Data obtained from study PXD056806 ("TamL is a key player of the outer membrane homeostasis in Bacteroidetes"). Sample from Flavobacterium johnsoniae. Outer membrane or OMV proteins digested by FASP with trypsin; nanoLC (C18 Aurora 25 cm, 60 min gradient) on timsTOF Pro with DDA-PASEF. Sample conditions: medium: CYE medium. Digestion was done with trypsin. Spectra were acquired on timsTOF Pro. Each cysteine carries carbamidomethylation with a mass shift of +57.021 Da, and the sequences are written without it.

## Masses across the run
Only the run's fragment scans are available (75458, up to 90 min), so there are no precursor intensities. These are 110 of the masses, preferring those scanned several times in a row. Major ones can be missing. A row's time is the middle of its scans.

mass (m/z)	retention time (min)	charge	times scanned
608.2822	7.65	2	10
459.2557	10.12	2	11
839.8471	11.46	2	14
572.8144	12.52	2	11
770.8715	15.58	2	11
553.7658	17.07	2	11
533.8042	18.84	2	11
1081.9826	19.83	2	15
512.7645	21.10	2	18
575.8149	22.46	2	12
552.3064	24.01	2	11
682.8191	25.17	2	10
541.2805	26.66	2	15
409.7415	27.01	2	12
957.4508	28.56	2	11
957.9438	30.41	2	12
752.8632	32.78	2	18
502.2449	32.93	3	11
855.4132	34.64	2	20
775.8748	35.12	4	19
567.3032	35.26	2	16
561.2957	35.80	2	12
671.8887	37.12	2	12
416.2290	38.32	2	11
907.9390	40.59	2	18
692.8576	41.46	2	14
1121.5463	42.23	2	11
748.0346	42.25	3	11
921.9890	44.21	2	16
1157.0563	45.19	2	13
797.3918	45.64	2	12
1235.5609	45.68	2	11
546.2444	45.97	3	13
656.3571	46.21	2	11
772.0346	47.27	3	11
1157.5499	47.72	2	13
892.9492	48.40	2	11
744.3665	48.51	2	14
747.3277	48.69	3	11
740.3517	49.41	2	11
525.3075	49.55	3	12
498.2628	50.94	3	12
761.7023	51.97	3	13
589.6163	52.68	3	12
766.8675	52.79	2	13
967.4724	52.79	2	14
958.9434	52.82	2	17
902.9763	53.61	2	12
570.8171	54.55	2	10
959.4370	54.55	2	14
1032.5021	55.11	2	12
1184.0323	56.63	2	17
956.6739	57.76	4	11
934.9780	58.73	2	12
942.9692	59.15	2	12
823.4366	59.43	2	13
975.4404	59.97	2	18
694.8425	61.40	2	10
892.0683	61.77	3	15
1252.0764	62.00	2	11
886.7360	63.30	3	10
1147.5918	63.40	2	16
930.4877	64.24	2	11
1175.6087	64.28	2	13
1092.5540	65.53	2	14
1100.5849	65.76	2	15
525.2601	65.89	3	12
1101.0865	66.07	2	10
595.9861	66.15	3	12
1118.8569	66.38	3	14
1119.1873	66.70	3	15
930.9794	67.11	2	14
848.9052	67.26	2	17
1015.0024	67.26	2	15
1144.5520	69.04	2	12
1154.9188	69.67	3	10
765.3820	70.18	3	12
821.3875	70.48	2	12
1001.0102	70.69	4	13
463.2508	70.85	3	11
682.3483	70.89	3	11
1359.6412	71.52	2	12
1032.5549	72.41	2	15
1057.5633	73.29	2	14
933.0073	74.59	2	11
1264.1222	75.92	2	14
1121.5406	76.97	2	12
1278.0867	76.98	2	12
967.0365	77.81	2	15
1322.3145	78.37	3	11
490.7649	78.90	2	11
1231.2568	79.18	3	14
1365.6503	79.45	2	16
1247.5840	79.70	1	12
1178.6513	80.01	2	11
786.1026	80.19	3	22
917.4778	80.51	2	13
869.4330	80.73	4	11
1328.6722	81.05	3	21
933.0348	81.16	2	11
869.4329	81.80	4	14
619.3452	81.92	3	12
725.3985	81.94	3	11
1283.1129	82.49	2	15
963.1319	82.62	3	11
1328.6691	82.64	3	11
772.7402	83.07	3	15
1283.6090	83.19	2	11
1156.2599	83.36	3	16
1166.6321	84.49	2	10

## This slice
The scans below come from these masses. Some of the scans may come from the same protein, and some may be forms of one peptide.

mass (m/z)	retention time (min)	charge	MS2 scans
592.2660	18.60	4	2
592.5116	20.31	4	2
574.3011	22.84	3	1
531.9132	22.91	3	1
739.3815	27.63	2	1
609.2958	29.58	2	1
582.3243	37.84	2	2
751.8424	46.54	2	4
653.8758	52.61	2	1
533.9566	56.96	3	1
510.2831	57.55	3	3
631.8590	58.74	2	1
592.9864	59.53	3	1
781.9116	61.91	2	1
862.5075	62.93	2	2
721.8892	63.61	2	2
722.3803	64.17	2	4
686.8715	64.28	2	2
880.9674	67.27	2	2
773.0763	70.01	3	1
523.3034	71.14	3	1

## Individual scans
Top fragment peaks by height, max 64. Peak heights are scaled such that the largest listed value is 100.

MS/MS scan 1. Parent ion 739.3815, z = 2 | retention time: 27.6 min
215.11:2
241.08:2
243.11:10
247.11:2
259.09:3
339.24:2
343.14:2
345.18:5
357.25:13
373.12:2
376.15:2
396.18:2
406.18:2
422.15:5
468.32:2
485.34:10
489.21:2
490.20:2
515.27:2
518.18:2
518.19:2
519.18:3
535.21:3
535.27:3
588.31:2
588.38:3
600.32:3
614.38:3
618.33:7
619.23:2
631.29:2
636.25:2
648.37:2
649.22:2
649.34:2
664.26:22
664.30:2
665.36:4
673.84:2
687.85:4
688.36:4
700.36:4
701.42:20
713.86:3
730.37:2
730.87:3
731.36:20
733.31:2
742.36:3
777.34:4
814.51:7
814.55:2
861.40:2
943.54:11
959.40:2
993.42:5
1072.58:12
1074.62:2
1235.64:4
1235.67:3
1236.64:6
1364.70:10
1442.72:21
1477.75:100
Proposed sequence: NQYEEISEKPLK
Chance of being right: 99%
Source protein: 4-hydroxythreonine-4-phosphate dehydrogenase (Fjoh_0649, A5FM92)
Assigned peaks: 215.11 (a2), 243.11 (b2), 345.18 (int. SEK), 357.25 (y3), 406.18 (b3), 468.32 (y4-NH3), 485.34 (y4), 518.19 (b4-NH3), 535.21 (b4), 614.38 (y5), 618.33 (y10++), 664.26 (b5), 673.84 (y11-NH3++), 701.42 (y6), 730.37 (p-H2O++), 730.87 (p-NH3++), 777.34 (b6), 814.51 (y7), 943.54 (y8), 993.42 (b8), 1072.58 (y9), 1235.64 (y10), 1236.64 (y10 iso1), 1477.75 (p)

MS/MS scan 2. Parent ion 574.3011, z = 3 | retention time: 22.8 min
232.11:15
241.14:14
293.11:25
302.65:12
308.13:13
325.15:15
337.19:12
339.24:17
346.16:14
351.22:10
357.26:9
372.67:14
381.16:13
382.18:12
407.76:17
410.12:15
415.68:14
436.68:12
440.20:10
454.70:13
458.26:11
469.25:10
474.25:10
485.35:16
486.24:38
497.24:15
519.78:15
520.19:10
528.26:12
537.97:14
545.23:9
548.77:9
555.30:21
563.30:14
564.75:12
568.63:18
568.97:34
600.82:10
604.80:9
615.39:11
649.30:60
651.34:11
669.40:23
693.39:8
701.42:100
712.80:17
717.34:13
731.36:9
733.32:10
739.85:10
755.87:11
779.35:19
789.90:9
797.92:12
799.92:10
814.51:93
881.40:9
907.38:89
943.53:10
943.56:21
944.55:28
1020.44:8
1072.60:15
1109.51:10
Compared with scan 1, the neutral mass is about 243.13 Da heavier. Recurring here: that scan's y4, y6, y7, y8 and y9. Moved by the same mass: scan 1's b2 to 486.24 (b4 here), b3 to 649.30 (b5 here), b5 to 907.38 (b7 here).
Proposed sequence: SRNQYEEISEKPLK
Chance of being right: 99%
Source protein: 4-hydroxythreonine-4-phosphate dehydrogenase (Fjoh_0649, A5FM92)
Assigned peaks: 325.15 (b5++), 351.22 (y6++), 381.16 (b6-NH3++), 407.76 (y7++), 485.35 (y4), 486.24 (b4), 568.63 (p-NH3+++), 568.97 (p-NH3+++ iso1), 649.30 (b5), 701.42 (y6), 731.36 (b12++), 814.51 (y7), 907.38 (b7), 943.56 (y8), 1072.60 (y9)

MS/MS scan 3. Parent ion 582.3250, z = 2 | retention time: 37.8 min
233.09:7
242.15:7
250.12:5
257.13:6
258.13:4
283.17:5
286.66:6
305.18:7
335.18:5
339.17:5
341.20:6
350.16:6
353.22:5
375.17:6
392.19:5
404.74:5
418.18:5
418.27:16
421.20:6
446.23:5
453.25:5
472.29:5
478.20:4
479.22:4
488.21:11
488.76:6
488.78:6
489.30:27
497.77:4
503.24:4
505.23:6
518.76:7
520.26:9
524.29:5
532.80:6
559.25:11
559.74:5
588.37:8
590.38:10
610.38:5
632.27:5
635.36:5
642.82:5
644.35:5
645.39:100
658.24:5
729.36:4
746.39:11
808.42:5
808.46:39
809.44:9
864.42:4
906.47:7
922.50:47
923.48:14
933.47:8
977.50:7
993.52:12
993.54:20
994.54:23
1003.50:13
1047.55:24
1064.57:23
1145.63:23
Proposed sequence: VAANYGVALGTK
Chance of being right: 99%
Source protein: Iron complex outermembrane recepter protein (SAMN05444388_105210, A0A1M5P2F0)
Assigned peaks: 242.15 (b3), 339.17 (b4-NH3), 404.74 (y8++), 418.27 (y4), 453.25 (y9-NH3++), 488.76 (y10-NH3++), 489.30 (y5), 532.80 (y11++), 559.25 (b6-NH3), 588.37 (y6), 645.39 (y7), 729.36 (b8-NH3), 746.39 (b8), 808.46 (y8), 922.50 (y9), 993.54 (y10), 994.54 (y10 iso1), 1047.55 (y11-NH3), 1064.57 (y11)

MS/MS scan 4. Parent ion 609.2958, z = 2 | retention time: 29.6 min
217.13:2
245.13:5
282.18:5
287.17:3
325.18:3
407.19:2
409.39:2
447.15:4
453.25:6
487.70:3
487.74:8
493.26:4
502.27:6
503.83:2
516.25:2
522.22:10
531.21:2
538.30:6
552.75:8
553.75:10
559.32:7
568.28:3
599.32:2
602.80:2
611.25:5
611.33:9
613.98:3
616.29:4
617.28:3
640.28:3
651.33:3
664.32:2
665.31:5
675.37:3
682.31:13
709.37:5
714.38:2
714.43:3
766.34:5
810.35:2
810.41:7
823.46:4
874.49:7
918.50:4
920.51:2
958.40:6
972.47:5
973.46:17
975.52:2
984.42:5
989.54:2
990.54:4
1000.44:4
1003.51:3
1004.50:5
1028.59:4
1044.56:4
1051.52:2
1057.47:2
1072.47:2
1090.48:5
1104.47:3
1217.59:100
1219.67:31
Proposed sequence: LMYKDDFSAK
Chance of being right: 99%
Source protein: Beta-lactamase (Fjoh_4807, A5FAG4)
Assigned peaks: 217.13 (a2), 245.13 (b2), 287.17 (y3-H2O), 552.75 (y9++), 651.33 (b5), 682.31 (y6), 766.34 (b6), 810.41 (y7), 973.46 (y8), 1000.44 (b8), 1217.59 (p)

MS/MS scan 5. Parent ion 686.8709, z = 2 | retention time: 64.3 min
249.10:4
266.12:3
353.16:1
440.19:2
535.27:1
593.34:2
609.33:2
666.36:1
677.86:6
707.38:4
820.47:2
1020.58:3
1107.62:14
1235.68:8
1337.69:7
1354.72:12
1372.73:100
Proposed sequence: HQSSLINLFGTR
Chance of being right: 99%
Source protein: Iron complex outermembrane recepter protein (SAMN05444388_105210, A0A1M5P2F0)
Assigned peaks: 249.10 (b2-NH3), 266.12 (b2), 353.16 (b3), 440.19 (b4), 535.27 (b5-H2O), 593.34 (y5), 609.33 (y11-H2O++), 666.36 (b6), 677.86 (p-H2O++), 707.38 (y6), 820.47 (y7), 1020.58 (y9), 1107.62 (y10), 1235.68 (y11), 1372.73 (p)

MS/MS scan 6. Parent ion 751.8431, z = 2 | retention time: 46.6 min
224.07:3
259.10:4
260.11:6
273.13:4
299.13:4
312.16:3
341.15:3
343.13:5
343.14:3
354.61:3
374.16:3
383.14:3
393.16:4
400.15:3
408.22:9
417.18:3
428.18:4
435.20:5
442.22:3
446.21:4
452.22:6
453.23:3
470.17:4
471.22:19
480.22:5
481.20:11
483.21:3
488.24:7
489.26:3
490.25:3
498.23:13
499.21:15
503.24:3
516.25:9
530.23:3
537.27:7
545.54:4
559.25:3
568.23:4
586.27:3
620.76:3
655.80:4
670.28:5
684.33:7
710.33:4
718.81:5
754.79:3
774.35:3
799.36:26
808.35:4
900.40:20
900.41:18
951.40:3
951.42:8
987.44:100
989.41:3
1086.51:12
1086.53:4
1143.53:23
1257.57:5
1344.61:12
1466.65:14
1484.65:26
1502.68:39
Proposed sequence: GTSNGVSTDFEGGFK
Chance of being right: 99%
Source protein: Iron complex outermembrane recepter protein (SAMN05444388_105210, A0A1M5P2F0)
Assigned peaks: 259.10 (int. SNG), 343.13 (b4-NH3), 400.15 (b5-NH3), 408.22 (y4), 498.23 (b6-H2O), 499.21 (b6-NH3), 516.25 (b6), 537.27 (y5), 684.33 (y6), 799.36 (y7), 900.41 (y8), 987.44 (y9), 1086.51 (y10), 1143.53 (y11), 1257.57 (y12), 1344.61 (y13), 1502.68 (p)

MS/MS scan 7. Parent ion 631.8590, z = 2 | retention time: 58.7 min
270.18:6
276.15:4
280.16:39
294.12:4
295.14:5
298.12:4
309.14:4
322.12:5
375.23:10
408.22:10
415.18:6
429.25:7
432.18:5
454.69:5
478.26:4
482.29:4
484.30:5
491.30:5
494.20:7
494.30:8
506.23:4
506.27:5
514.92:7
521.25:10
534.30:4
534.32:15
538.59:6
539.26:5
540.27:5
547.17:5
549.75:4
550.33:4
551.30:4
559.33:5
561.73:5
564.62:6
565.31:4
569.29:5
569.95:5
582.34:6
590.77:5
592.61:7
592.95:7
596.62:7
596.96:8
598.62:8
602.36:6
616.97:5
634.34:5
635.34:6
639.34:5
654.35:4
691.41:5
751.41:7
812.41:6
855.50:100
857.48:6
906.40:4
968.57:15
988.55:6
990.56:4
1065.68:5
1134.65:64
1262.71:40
Proposed sequence: AGS[Dehydrated]PLPGVNIVEK
Chance of being right: 85%
Competing matches: other, 15%
Source protein: Iron complex outermembrane recepter protein (SAMN05444388_105210, A0A1M5P2F0)
Assigned peaks: 276.15 (y2), 280.16 (int. S[Dehydrated]PL), 295.14 (b4), 375.23 (y3), 408.22 (b5), 602.36 (y5), 855.50 (y8), 968.57 (y9), 1134.65 (y11), 1262.71 (p)

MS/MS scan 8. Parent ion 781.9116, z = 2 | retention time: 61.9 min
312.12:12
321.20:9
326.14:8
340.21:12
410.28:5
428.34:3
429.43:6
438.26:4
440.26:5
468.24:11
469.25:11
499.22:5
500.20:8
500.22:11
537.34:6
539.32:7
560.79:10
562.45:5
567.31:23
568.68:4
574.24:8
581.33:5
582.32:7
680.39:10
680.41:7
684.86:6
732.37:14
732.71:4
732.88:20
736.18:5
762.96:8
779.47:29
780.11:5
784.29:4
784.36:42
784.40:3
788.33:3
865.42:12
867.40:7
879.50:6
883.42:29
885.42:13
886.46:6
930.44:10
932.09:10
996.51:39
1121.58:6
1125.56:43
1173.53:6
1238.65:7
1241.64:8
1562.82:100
Proposed sequence: VPQLEIVPNS[Dehydrated]AEER
Chance of being right: 15%
Competing matches: VPQLEIVPNSAE[Dehydrated]ER, 10%; VPQLEIVPNSAEE[Dehydrated]R, 10%; other, 65%
Source protein: Alpha-S1-casein (CSN1S1, P02662, Bos taurus), a common contaminant, if the peptide is right
Assigned peaks for the first candidate: 410.28 (a4), 438.26 (b4), 468.24 (int. PQLE), 539.32 (a5), 567.31 (b5), 680.39 (b6), 732.37 (y13++), 779.47 (b7), 784.36 (y7), 865.42 (y8-H2O), 883.42 (y8), 996.51 (y9), 1125.56 (y10), 1238.65 (y11), 1241.64 (b12-H2O), 1562.82 (p)

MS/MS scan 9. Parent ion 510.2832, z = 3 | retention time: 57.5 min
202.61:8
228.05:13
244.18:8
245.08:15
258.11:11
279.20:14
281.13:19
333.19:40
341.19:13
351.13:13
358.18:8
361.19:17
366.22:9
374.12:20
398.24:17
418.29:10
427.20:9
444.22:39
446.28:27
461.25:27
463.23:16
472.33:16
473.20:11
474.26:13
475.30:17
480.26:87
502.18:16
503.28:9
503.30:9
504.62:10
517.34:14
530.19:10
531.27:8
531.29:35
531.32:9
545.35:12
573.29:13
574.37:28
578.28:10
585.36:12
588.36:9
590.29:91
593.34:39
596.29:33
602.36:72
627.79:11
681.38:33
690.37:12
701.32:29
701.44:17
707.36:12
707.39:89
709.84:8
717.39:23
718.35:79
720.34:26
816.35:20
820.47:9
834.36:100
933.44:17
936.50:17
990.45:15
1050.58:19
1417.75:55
Compared with scan 5, this peptide measures about 156.10 Da heavier. The peaks in common include that scan's y5, y6 and y7. Shifted by that mass: that scan's b4 to 596.29 (b5 here).
Proposed sequence: RHQSSLINLFGTR
Chance of being right: 99%
Source protein: Iron complex outermembrane recepter protein (SAMN05444388_105210, A0A1M5P2F0)
Assigned peaks: 202.61 (b3-H2O++), 333.19 (y3), 463.23 (y4-NH3), 480.26 (y4), 578.28 (b5-H2O), 593.34 (y5), 596.29 (b5), 707.39 (y6), 820.47 (y7), 936.50 (b8)

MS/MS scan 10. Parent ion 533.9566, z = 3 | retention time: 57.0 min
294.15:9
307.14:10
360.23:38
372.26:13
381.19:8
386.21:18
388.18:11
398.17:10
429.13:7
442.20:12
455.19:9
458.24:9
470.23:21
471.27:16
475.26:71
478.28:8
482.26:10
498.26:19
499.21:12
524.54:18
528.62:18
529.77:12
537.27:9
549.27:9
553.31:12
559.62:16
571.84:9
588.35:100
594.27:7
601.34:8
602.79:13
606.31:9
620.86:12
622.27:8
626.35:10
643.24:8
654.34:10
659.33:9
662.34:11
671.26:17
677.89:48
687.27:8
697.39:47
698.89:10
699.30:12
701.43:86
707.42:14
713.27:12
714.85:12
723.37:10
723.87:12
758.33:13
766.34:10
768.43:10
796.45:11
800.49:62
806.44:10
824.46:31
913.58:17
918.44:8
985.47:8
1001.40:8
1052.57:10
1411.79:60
Proposed sequence: GMGPDQTLVLIN[Deamidated]GKR
Chance of being right: 99%
Source protein: Iron complex outermembrane recepter protein (SAMN05444388_105210, A0A1M5P2F0)
Assigned peaks: 360.23 (y3), 458.24 (y4-NH3), 471.27 (y13+++), 475.26 (y4), 588.35 (y5), 654.34 (int. PDQTLV), 677.89 (y12++), 687.27 (b7), 697.39 (y13-H2O++), 701.43 (y6), 800.49 (y7), 913.58 (y8), 1411.79 (y13)

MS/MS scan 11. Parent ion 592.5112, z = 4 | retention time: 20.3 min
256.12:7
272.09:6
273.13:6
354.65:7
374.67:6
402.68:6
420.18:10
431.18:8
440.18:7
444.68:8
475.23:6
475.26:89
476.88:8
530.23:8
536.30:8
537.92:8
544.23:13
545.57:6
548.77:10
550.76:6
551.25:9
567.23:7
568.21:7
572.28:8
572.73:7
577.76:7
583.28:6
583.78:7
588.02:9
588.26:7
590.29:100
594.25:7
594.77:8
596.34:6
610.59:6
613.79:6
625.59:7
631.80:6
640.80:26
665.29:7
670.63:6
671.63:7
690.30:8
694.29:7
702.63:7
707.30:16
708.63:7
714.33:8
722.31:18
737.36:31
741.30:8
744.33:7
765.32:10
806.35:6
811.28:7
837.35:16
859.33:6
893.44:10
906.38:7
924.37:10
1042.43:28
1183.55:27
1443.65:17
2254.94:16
Proposed sequence: LDQHGNGN[Deamidated]SYGKDQDFDGGSVR
Chance of being right: 55%
Competing matches: LDQHGN[Deamidated]GNSYGKDQDFDGGSVR, 45%
Source protein: Iron complex outermembrane recepter protein (SAMN05444388_105210, A0A1M5P2F0)
Assigned peaks for the first candidate: 475.26 (y5), 544.23 (b10++), 551.25 (b5), 572.28 (y6-H2O), 572.73 (b11++), 588.02 (p-H2O++++), 588.26 (p-NH3++++), 590.29 (y6), 631.80 (y12-H2O++), 640.80 (y12++), 665.29 (b6), 694.29 (b13++), 722.31 (b7), 737.36 (y7), 837.35 (b8), 906.38 (b9-H2O), 924.37 (b9), 1443.65 (y13)

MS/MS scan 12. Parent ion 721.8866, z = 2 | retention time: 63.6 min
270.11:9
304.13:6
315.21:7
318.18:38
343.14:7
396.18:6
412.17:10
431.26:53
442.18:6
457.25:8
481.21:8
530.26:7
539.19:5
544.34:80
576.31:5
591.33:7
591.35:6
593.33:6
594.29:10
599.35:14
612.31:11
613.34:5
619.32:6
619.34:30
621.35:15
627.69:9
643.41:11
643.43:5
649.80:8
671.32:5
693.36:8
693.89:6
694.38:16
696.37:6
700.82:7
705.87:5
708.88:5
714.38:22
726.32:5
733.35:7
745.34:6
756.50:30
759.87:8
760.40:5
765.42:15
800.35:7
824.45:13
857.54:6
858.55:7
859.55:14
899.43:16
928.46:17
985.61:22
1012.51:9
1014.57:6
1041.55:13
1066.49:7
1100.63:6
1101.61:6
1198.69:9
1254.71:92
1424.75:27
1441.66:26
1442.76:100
Compared with scan 10, this peptide measures about 157.09 Da lighter. Shifted by that mass: scan 10's y4 to 318.18 (y3 here), y5 to 431.26 (y4 here), y6 to 544.34 (y5 here), y7 to 643.41 (y6 here), y8 to 756.50 (y7 here).
Proposed sequence: GMGPDQTLVLINGK
Chance of being right: 99%
Source protein: Iron complex outermembrane recepter protein (SAMN05444388_105210, A0A1M5P2F0)
Assigned peaks: 270.11 (int. GPD), 318.18 (y3), 343.14 (b4), 431.26 (y4), 544.34 (y5), 599.35 (y11++), 619.34 (y12-NH3++), 643.41 (y6), 756.50 (y7), 800.35 (b8), 857.54 (y8), 899.43 (b9), 985.61 (y9), 1012.51 (b10), 1100.63 (y10), 1254.71 (y12), 1442.76 (p)

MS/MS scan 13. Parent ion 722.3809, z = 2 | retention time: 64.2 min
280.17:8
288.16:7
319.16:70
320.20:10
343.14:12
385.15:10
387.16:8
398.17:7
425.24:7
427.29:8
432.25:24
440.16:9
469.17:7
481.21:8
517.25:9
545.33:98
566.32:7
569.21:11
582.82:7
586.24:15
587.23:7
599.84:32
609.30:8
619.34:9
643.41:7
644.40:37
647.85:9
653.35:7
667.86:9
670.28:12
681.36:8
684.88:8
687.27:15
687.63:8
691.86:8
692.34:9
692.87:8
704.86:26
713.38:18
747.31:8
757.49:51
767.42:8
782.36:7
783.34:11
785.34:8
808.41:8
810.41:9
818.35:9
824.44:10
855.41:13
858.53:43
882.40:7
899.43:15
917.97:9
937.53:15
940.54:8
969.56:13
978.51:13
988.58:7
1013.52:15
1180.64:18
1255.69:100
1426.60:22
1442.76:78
Against scan 12, this peptide measures about 0.99 Da heavier. Shared peaks include that scan's b4 and b9. Shifted by that mass: that scan's y3 to 319.16, y4 to 432.25, y5 to 545.33, y6 to 644.40, y7 to 757.49.
Proposed sequence: GMGPDQTLVLIN[Deamidated]GK
Chance of being right: 95%
Source protein: Iron complex outermembrane recepter protein (SAMN05444388_105210, A0A1M5P2F0)
Assigned peaks: 319.16 (y3), 343.14 (b4), 398.17 (int. GPDQ), 427.29 (int. TLVL), 432.25 (y4), 440.16 (b5-H2O), 545.33 (y5), 569.21 (b6-NH3), 599.84 (y11++), 619.34 (y12-H2O++), 644.40 (y6), 713.38 (p-H2O++), 757.49 (y7), 783.34 (b8-NH3), 858.53 (y8), 882.40 (b9-NH3), 899.43 (b9), 969.56 (y9-NH3), 1180.64 (y11-H2O), 1255.69 (y12)

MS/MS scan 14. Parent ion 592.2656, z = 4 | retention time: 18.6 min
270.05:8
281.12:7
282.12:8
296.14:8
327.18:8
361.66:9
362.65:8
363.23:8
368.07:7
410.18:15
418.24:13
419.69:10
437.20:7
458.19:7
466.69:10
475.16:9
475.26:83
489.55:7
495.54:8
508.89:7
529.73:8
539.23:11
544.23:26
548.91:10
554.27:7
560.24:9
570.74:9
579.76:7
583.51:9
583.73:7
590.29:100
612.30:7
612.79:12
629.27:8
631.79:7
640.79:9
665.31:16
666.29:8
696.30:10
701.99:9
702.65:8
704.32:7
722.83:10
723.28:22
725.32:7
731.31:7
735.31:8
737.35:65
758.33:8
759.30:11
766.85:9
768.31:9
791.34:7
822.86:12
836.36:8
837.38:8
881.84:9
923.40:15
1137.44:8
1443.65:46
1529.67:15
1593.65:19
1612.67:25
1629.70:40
Proposed sequence: LDQHGNGNSYGKDQDFDGGSVR
Chance of being right: 99%
Source protein: Iron complex outermembrane recepter protein (SAMN05444388_105210, A0A1M5P2F0)
Assigned peaks: 361.66 (b7++), 410.18 (b8-NH3++), 418.24 (y4), 475.26 (y5), 539.23 (y10-H2O++), 548.91 (y15+++), 590.29 (y6), 612.30 (y11++), 631.79 (y12-H2O++), 640.79 (y12++), 665.31 (b6), 704.32 (b7-H2O), 731.31 (b21+++), 737.35 (y7), 822.86 (y15++), 836.36 (b8), 923.40 (b9), 1443.65 (y13), 1612.67 (b15-NH3), 1629.70 (b15)

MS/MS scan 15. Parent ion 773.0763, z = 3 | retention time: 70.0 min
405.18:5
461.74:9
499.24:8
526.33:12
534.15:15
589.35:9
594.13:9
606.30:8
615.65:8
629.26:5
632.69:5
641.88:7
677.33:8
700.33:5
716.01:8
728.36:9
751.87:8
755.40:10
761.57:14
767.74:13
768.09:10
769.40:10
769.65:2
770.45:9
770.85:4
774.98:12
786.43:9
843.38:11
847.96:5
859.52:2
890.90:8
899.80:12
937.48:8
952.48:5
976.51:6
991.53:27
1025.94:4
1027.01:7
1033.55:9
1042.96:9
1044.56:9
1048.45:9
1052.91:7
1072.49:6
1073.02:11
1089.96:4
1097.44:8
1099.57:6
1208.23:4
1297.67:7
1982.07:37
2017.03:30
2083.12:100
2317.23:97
Proposed sequence: SFTSTVQFHGVDKLDQIIPGK
Chance of being right: 90%
Source protein: 4-hydroxythreonine-4-phosphate dehydrogenase (Fjoh_0649, A5FM92)
Assigned peaks: 405.18 (b4-H2O), 641.88 (y12++), 770.45 (y7), 847.96 (y15++), 952.48 (b17++), 991.53 (y18++), 1033.55 (y19-NH3++), 1982.07 (y18), 2017.03 (b18), 2083.12 (y19), 2317.23 (p)

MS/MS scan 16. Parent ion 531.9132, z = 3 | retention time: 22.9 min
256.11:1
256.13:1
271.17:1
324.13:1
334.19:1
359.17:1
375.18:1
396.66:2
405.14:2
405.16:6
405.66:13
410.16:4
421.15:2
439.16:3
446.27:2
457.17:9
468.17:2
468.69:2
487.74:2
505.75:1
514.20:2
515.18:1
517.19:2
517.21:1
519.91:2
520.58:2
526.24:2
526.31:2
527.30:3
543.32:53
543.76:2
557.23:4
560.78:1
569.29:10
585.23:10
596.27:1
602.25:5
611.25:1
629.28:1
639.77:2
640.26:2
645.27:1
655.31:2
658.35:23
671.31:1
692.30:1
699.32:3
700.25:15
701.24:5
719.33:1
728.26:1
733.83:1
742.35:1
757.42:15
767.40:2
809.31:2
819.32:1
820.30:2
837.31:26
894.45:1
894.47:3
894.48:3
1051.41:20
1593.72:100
Proposed sequence: QS[Dehydrated]GSDGADHVDPASLR
Chance of being right: 40%
Competing matches: QSGS[Dehydrated]DGADHVDPASLR, 40%; other, 20%
Source protein: Iron complex outermembrane recepter protein (SAMN05444388_105210, A0A1M5P2F0), if the peptide is right
Assigned peaks for the first candidate: 256.13 (int. PAS), 324.13 (b4-H2O), 410.16 (b9-H2O++), 439.16 (b5-H2O), 446.27 (y4), 457.17 (b5), 468.69 (b10++), 526.24 (p-NH3+++), 543.32 (y5), 557.23 (a7), 569.29 (y11++), 585.23 (b7), 658.35 (y6), 700.25 (b8), 757.42 (y7), 837.31 (b9), 894.48 (y8), 1051.41 (b11), 1593.72 (p)

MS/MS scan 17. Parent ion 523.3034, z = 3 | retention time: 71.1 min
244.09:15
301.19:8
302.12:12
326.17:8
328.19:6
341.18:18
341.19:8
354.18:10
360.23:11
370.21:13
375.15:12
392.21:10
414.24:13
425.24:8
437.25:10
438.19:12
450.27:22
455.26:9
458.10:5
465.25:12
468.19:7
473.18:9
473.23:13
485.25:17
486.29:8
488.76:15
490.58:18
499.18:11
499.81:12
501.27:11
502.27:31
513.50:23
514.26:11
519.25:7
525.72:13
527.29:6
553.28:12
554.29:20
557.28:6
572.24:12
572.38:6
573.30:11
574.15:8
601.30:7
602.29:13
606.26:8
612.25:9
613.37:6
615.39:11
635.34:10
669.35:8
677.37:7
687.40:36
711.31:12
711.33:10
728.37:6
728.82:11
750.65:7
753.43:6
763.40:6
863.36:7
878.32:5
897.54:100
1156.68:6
Proposed sequence: TVVNSAVPIDVINVK
Chance of being right: 90%
Source protein: Iron complex outermembrane recepter protein (SAMN05444388_105210, A0A1M5P2F0)
Assigned peaks: 326.17 (int. PID), 328.19 (int. IDV), 360.23 (y3), 414.24 (b4), 425.24 (int. VPID), 501.27 (b5), 554.29 (b6-H2O), 572.38 (y5), 687.40 (y6), 897.54 (y8)

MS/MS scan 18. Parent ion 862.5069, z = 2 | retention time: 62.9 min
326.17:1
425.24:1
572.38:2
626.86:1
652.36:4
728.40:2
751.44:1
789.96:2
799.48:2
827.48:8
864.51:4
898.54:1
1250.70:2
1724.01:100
Proposed sequence: RTVVNSAVPIDVINVK
Chance of being right: 60%
Competing matches: other, 40%
Source protein: Iron complex outermembrane recepter protein (SAMN05444388_105210, A0A1M5P2F0), if the peptide is right
Assigned peaks: 572.38 (y5), 728.40 (b7), 799.48 (a8), 827.48 (b8), 1250.70 (y12-H2O), 1724.01 (p)

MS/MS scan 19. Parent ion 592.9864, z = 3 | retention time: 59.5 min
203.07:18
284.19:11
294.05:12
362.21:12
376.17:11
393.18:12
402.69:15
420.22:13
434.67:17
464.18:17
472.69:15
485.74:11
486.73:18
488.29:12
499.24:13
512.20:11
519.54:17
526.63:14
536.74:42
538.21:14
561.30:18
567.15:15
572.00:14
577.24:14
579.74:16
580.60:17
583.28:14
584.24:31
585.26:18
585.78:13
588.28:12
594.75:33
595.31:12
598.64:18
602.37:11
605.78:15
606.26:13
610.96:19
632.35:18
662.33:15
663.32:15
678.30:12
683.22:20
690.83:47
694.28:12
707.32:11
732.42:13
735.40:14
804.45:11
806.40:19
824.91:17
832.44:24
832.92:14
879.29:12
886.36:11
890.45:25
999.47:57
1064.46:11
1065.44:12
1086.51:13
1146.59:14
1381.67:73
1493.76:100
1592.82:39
Proposed sequence: IAVLGLNPHCGDGGVIGK
Chance of being right: 90%
Source protein: 4-hydroxythreonine-4-phosphate dehydrogenase (Fjoh_0649, A5FM92)
Assigned peaks: 284.19 (b3), 605.78 (y12++), 662.33 (y13++), 690.83 (y14++), 832.44 (y17++), 999.47 (y10), 1493.76 (y15), 1592.82 (y16)

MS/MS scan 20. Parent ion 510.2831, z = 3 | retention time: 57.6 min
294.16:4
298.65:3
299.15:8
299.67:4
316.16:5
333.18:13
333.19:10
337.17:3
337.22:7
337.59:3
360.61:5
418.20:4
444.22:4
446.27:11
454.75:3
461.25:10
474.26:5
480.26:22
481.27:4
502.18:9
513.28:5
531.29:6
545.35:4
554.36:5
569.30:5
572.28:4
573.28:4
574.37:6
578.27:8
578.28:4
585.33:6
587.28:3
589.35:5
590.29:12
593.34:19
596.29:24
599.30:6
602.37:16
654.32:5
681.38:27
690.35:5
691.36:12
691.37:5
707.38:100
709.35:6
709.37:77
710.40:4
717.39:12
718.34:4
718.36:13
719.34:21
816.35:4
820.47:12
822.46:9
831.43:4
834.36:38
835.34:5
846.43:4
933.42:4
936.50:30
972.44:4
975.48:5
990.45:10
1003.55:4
The same precursor as scan 9 and at about the same time. Shared peaks include that scan's b5, b8, y3, y4, y5, y6 and y7.
Proposed sequence: RHQSSLINLFGTR
Chance of being right: 99%
Source protein: Iron complex outermembrane recepter protein (SAMN05444388_105210, A0A1M5P2F0)
Assigned peaks: 294.16 (b2), 298.65 (b5++), 316.16 (y3-NH3), 333.19 (y3), 480.26 (y4), 578.28 (b5-H2O), 593.34 (y5), 596.29 (b5), 681.38 (a6), 690.35 (y6-NH3), 691.36 (b6-H2O), 707.38 (y6), 709.37 (b6), 820.47 (y7), 822.46 (b7), 936.50 (b8), 1003.55 (y9-NH3)

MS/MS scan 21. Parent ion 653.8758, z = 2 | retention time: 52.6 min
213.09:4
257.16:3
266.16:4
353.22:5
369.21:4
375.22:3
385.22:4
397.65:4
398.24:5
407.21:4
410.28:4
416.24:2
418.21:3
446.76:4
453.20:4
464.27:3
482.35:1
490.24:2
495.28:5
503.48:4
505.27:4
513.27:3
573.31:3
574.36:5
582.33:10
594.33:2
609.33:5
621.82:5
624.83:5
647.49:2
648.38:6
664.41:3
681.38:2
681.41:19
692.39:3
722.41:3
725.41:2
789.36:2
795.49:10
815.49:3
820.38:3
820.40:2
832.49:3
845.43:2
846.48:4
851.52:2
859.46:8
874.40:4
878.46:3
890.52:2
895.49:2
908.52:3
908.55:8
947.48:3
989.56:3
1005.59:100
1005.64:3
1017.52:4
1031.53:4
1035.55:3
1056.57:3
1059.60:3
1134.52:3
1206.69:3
Proposed sequence: STIPNLVGQIHK
Chance of being right: 90%
Source protein: Deoxyadenosine/deoxycytidine kinase (SAMN05444388_101460, A0A1M6QWI6)
Assigned peaks: 266.16 (y2-H2O), 398.24 (int. LVGQ), 513.27 (b5), 582.33 (y5), 609.33 (b6-NH3), 681.41 (y6), 725.41 (b7), 908.52 (y8), 1005.59 (y9)

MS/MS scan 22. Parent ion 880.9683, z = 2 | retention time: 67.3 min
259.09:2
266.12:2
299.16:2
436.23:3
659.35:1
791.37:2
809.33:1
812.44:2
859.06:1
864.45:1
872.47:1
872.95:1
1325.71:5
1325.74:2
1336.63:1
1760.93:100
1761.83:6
Proposed sequence: HQGLPQ[Deamidated]EVLNENLLR
Chance of being right: 80%
Competing matches: other, 20%
Source protein: Alpha-S1-casein (CSN1S1, P02662, Bos taurus), a common contaminant, if the peptide is right
Assigned peaks: 266.12 (b2), 436.23 (b4), 791.37 (b7), 812.44 (y14++), 872.47 (p-NH3++), 1325.71 (y11), 1760.93 (p)

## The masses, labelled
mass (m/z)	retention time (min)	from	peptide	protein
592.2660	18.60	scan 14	LDQHGNGNSYGKDQDFDGGSVR	Iron complex outermembrane recepter protein (A0A1M5P2F0)
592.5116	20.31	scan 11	LDQHGNGN[Deamidated]SYGKDQDFDGGSVR (site uncertain)	Iron complex outermembrane recepter protein (A0A1M5P2F0)
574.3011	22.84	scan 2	SRNQYEEISEKPLK	4-hydroxythreonine-4-phosphate dehydrogenase (A5FM92)
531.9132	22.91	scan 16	QS[Dehydrated]GSDGADHVDPASLR (only a guess)	Iron complex outermembrane recepter protein (A0A1M5P2F0), if the peptide is right
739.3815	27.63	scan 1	NQYEEISEKPLK	4-hydroxythreonine-4-phosphate dehydrogenase (A5FM92)
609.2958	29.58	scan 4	LMYKDDFSAK	Beta-lactamase (A5FAG4)
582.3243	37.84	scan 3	VAANYGVALGTK	Iron complex outermembrane recepter protein (A0A1M5P2F0)
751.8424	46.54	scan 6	GTSNGVSTDFEGGFK	Iron complex outermembrane recepter protein (A0A1M5P2F0)
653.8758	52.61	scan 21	STIPNLVGQIHK	Deoxyadenosine/deoxycytidine kinase (A0A1M6QWI6)
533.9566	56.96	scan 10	GMGPDQTLVLIN[Deamidated]GKR	Iron complex outermembrane recepter protein (A0A1M5P2F0)
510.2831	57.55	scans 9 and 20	RHQSSLINLFGTR	Iron complex outermembrane recepter protein (A0A1M5P2F0)
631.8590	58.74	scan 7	AGS[Dehydrated]PLPGVNIVEK	Iron complex outermembrane recepter protein (A0A1M5P2F0)
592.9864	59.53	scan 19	IAVLGLNPHCGDGGVIGK	4-hydroxythreonine-4-phosphate dehydrogenase (A5FM92)
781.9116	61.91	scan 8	VPQLEIVPNS[Dehydrated]AEER (only a guess)	CSN1S1 of Bos taurus, a contaminant, if the peptide is right
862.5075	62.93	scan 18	RTVVNSAVPIDVINVK (uncertain)	Iron complex outermembrane recepter protein (A0A1M5P2F0), if the peptide is right
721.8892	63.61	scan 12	GMGPDQTLVLINGK	Iron complex outermembrane recepter protein (A0A1M5P2F0)
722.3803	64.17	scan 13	GMGPDQTLVLIN[Deamidated]GK	Iron complex outermembrane recepter protein (A0A1M5P2F0)
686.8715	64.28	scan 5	HQSSLINLFGTR	Iron complex outermembrane recepter protein (A0A1M5P2F0)
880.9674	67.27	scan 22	HQGLPQ[Deamidated]EVLNENLLR (uncertain)	CSN1S1 of Bos taurus, a contaminant, if the peptide is right
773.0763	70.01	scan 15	SFTSTVQFHGVDKLDQIIPGK	4-hydroxythreonine-4-phosphate dehydrogenase (A5FM92)
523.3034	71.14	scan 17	TVVNSAVPIDVINVK	Iron complex outermembrane recepter protein (A0A1M5P2F0)

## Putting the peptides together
- Scans 1, 2, 15 and 19: 4 peptides of 4-hydroxythreonine-4-phosphate dehydrogenase (Fjoh_0649, A5FM92). These scans cover residues 55-75, 206-223 and 330-343 of its 349 residues.
- Scans 3, 5, 6, 7, 9, 10, 11, 12, 13, 14, 17 and 20: 9 peptides of Iron complex outermembrane recepter protein (SAMN05444388_105210, A0A1M5P2F0). These scans cover residues 71-98, 151-165, 208-235 and 315-348 of its 928 residues. Scans 16 and 18 may belong here too.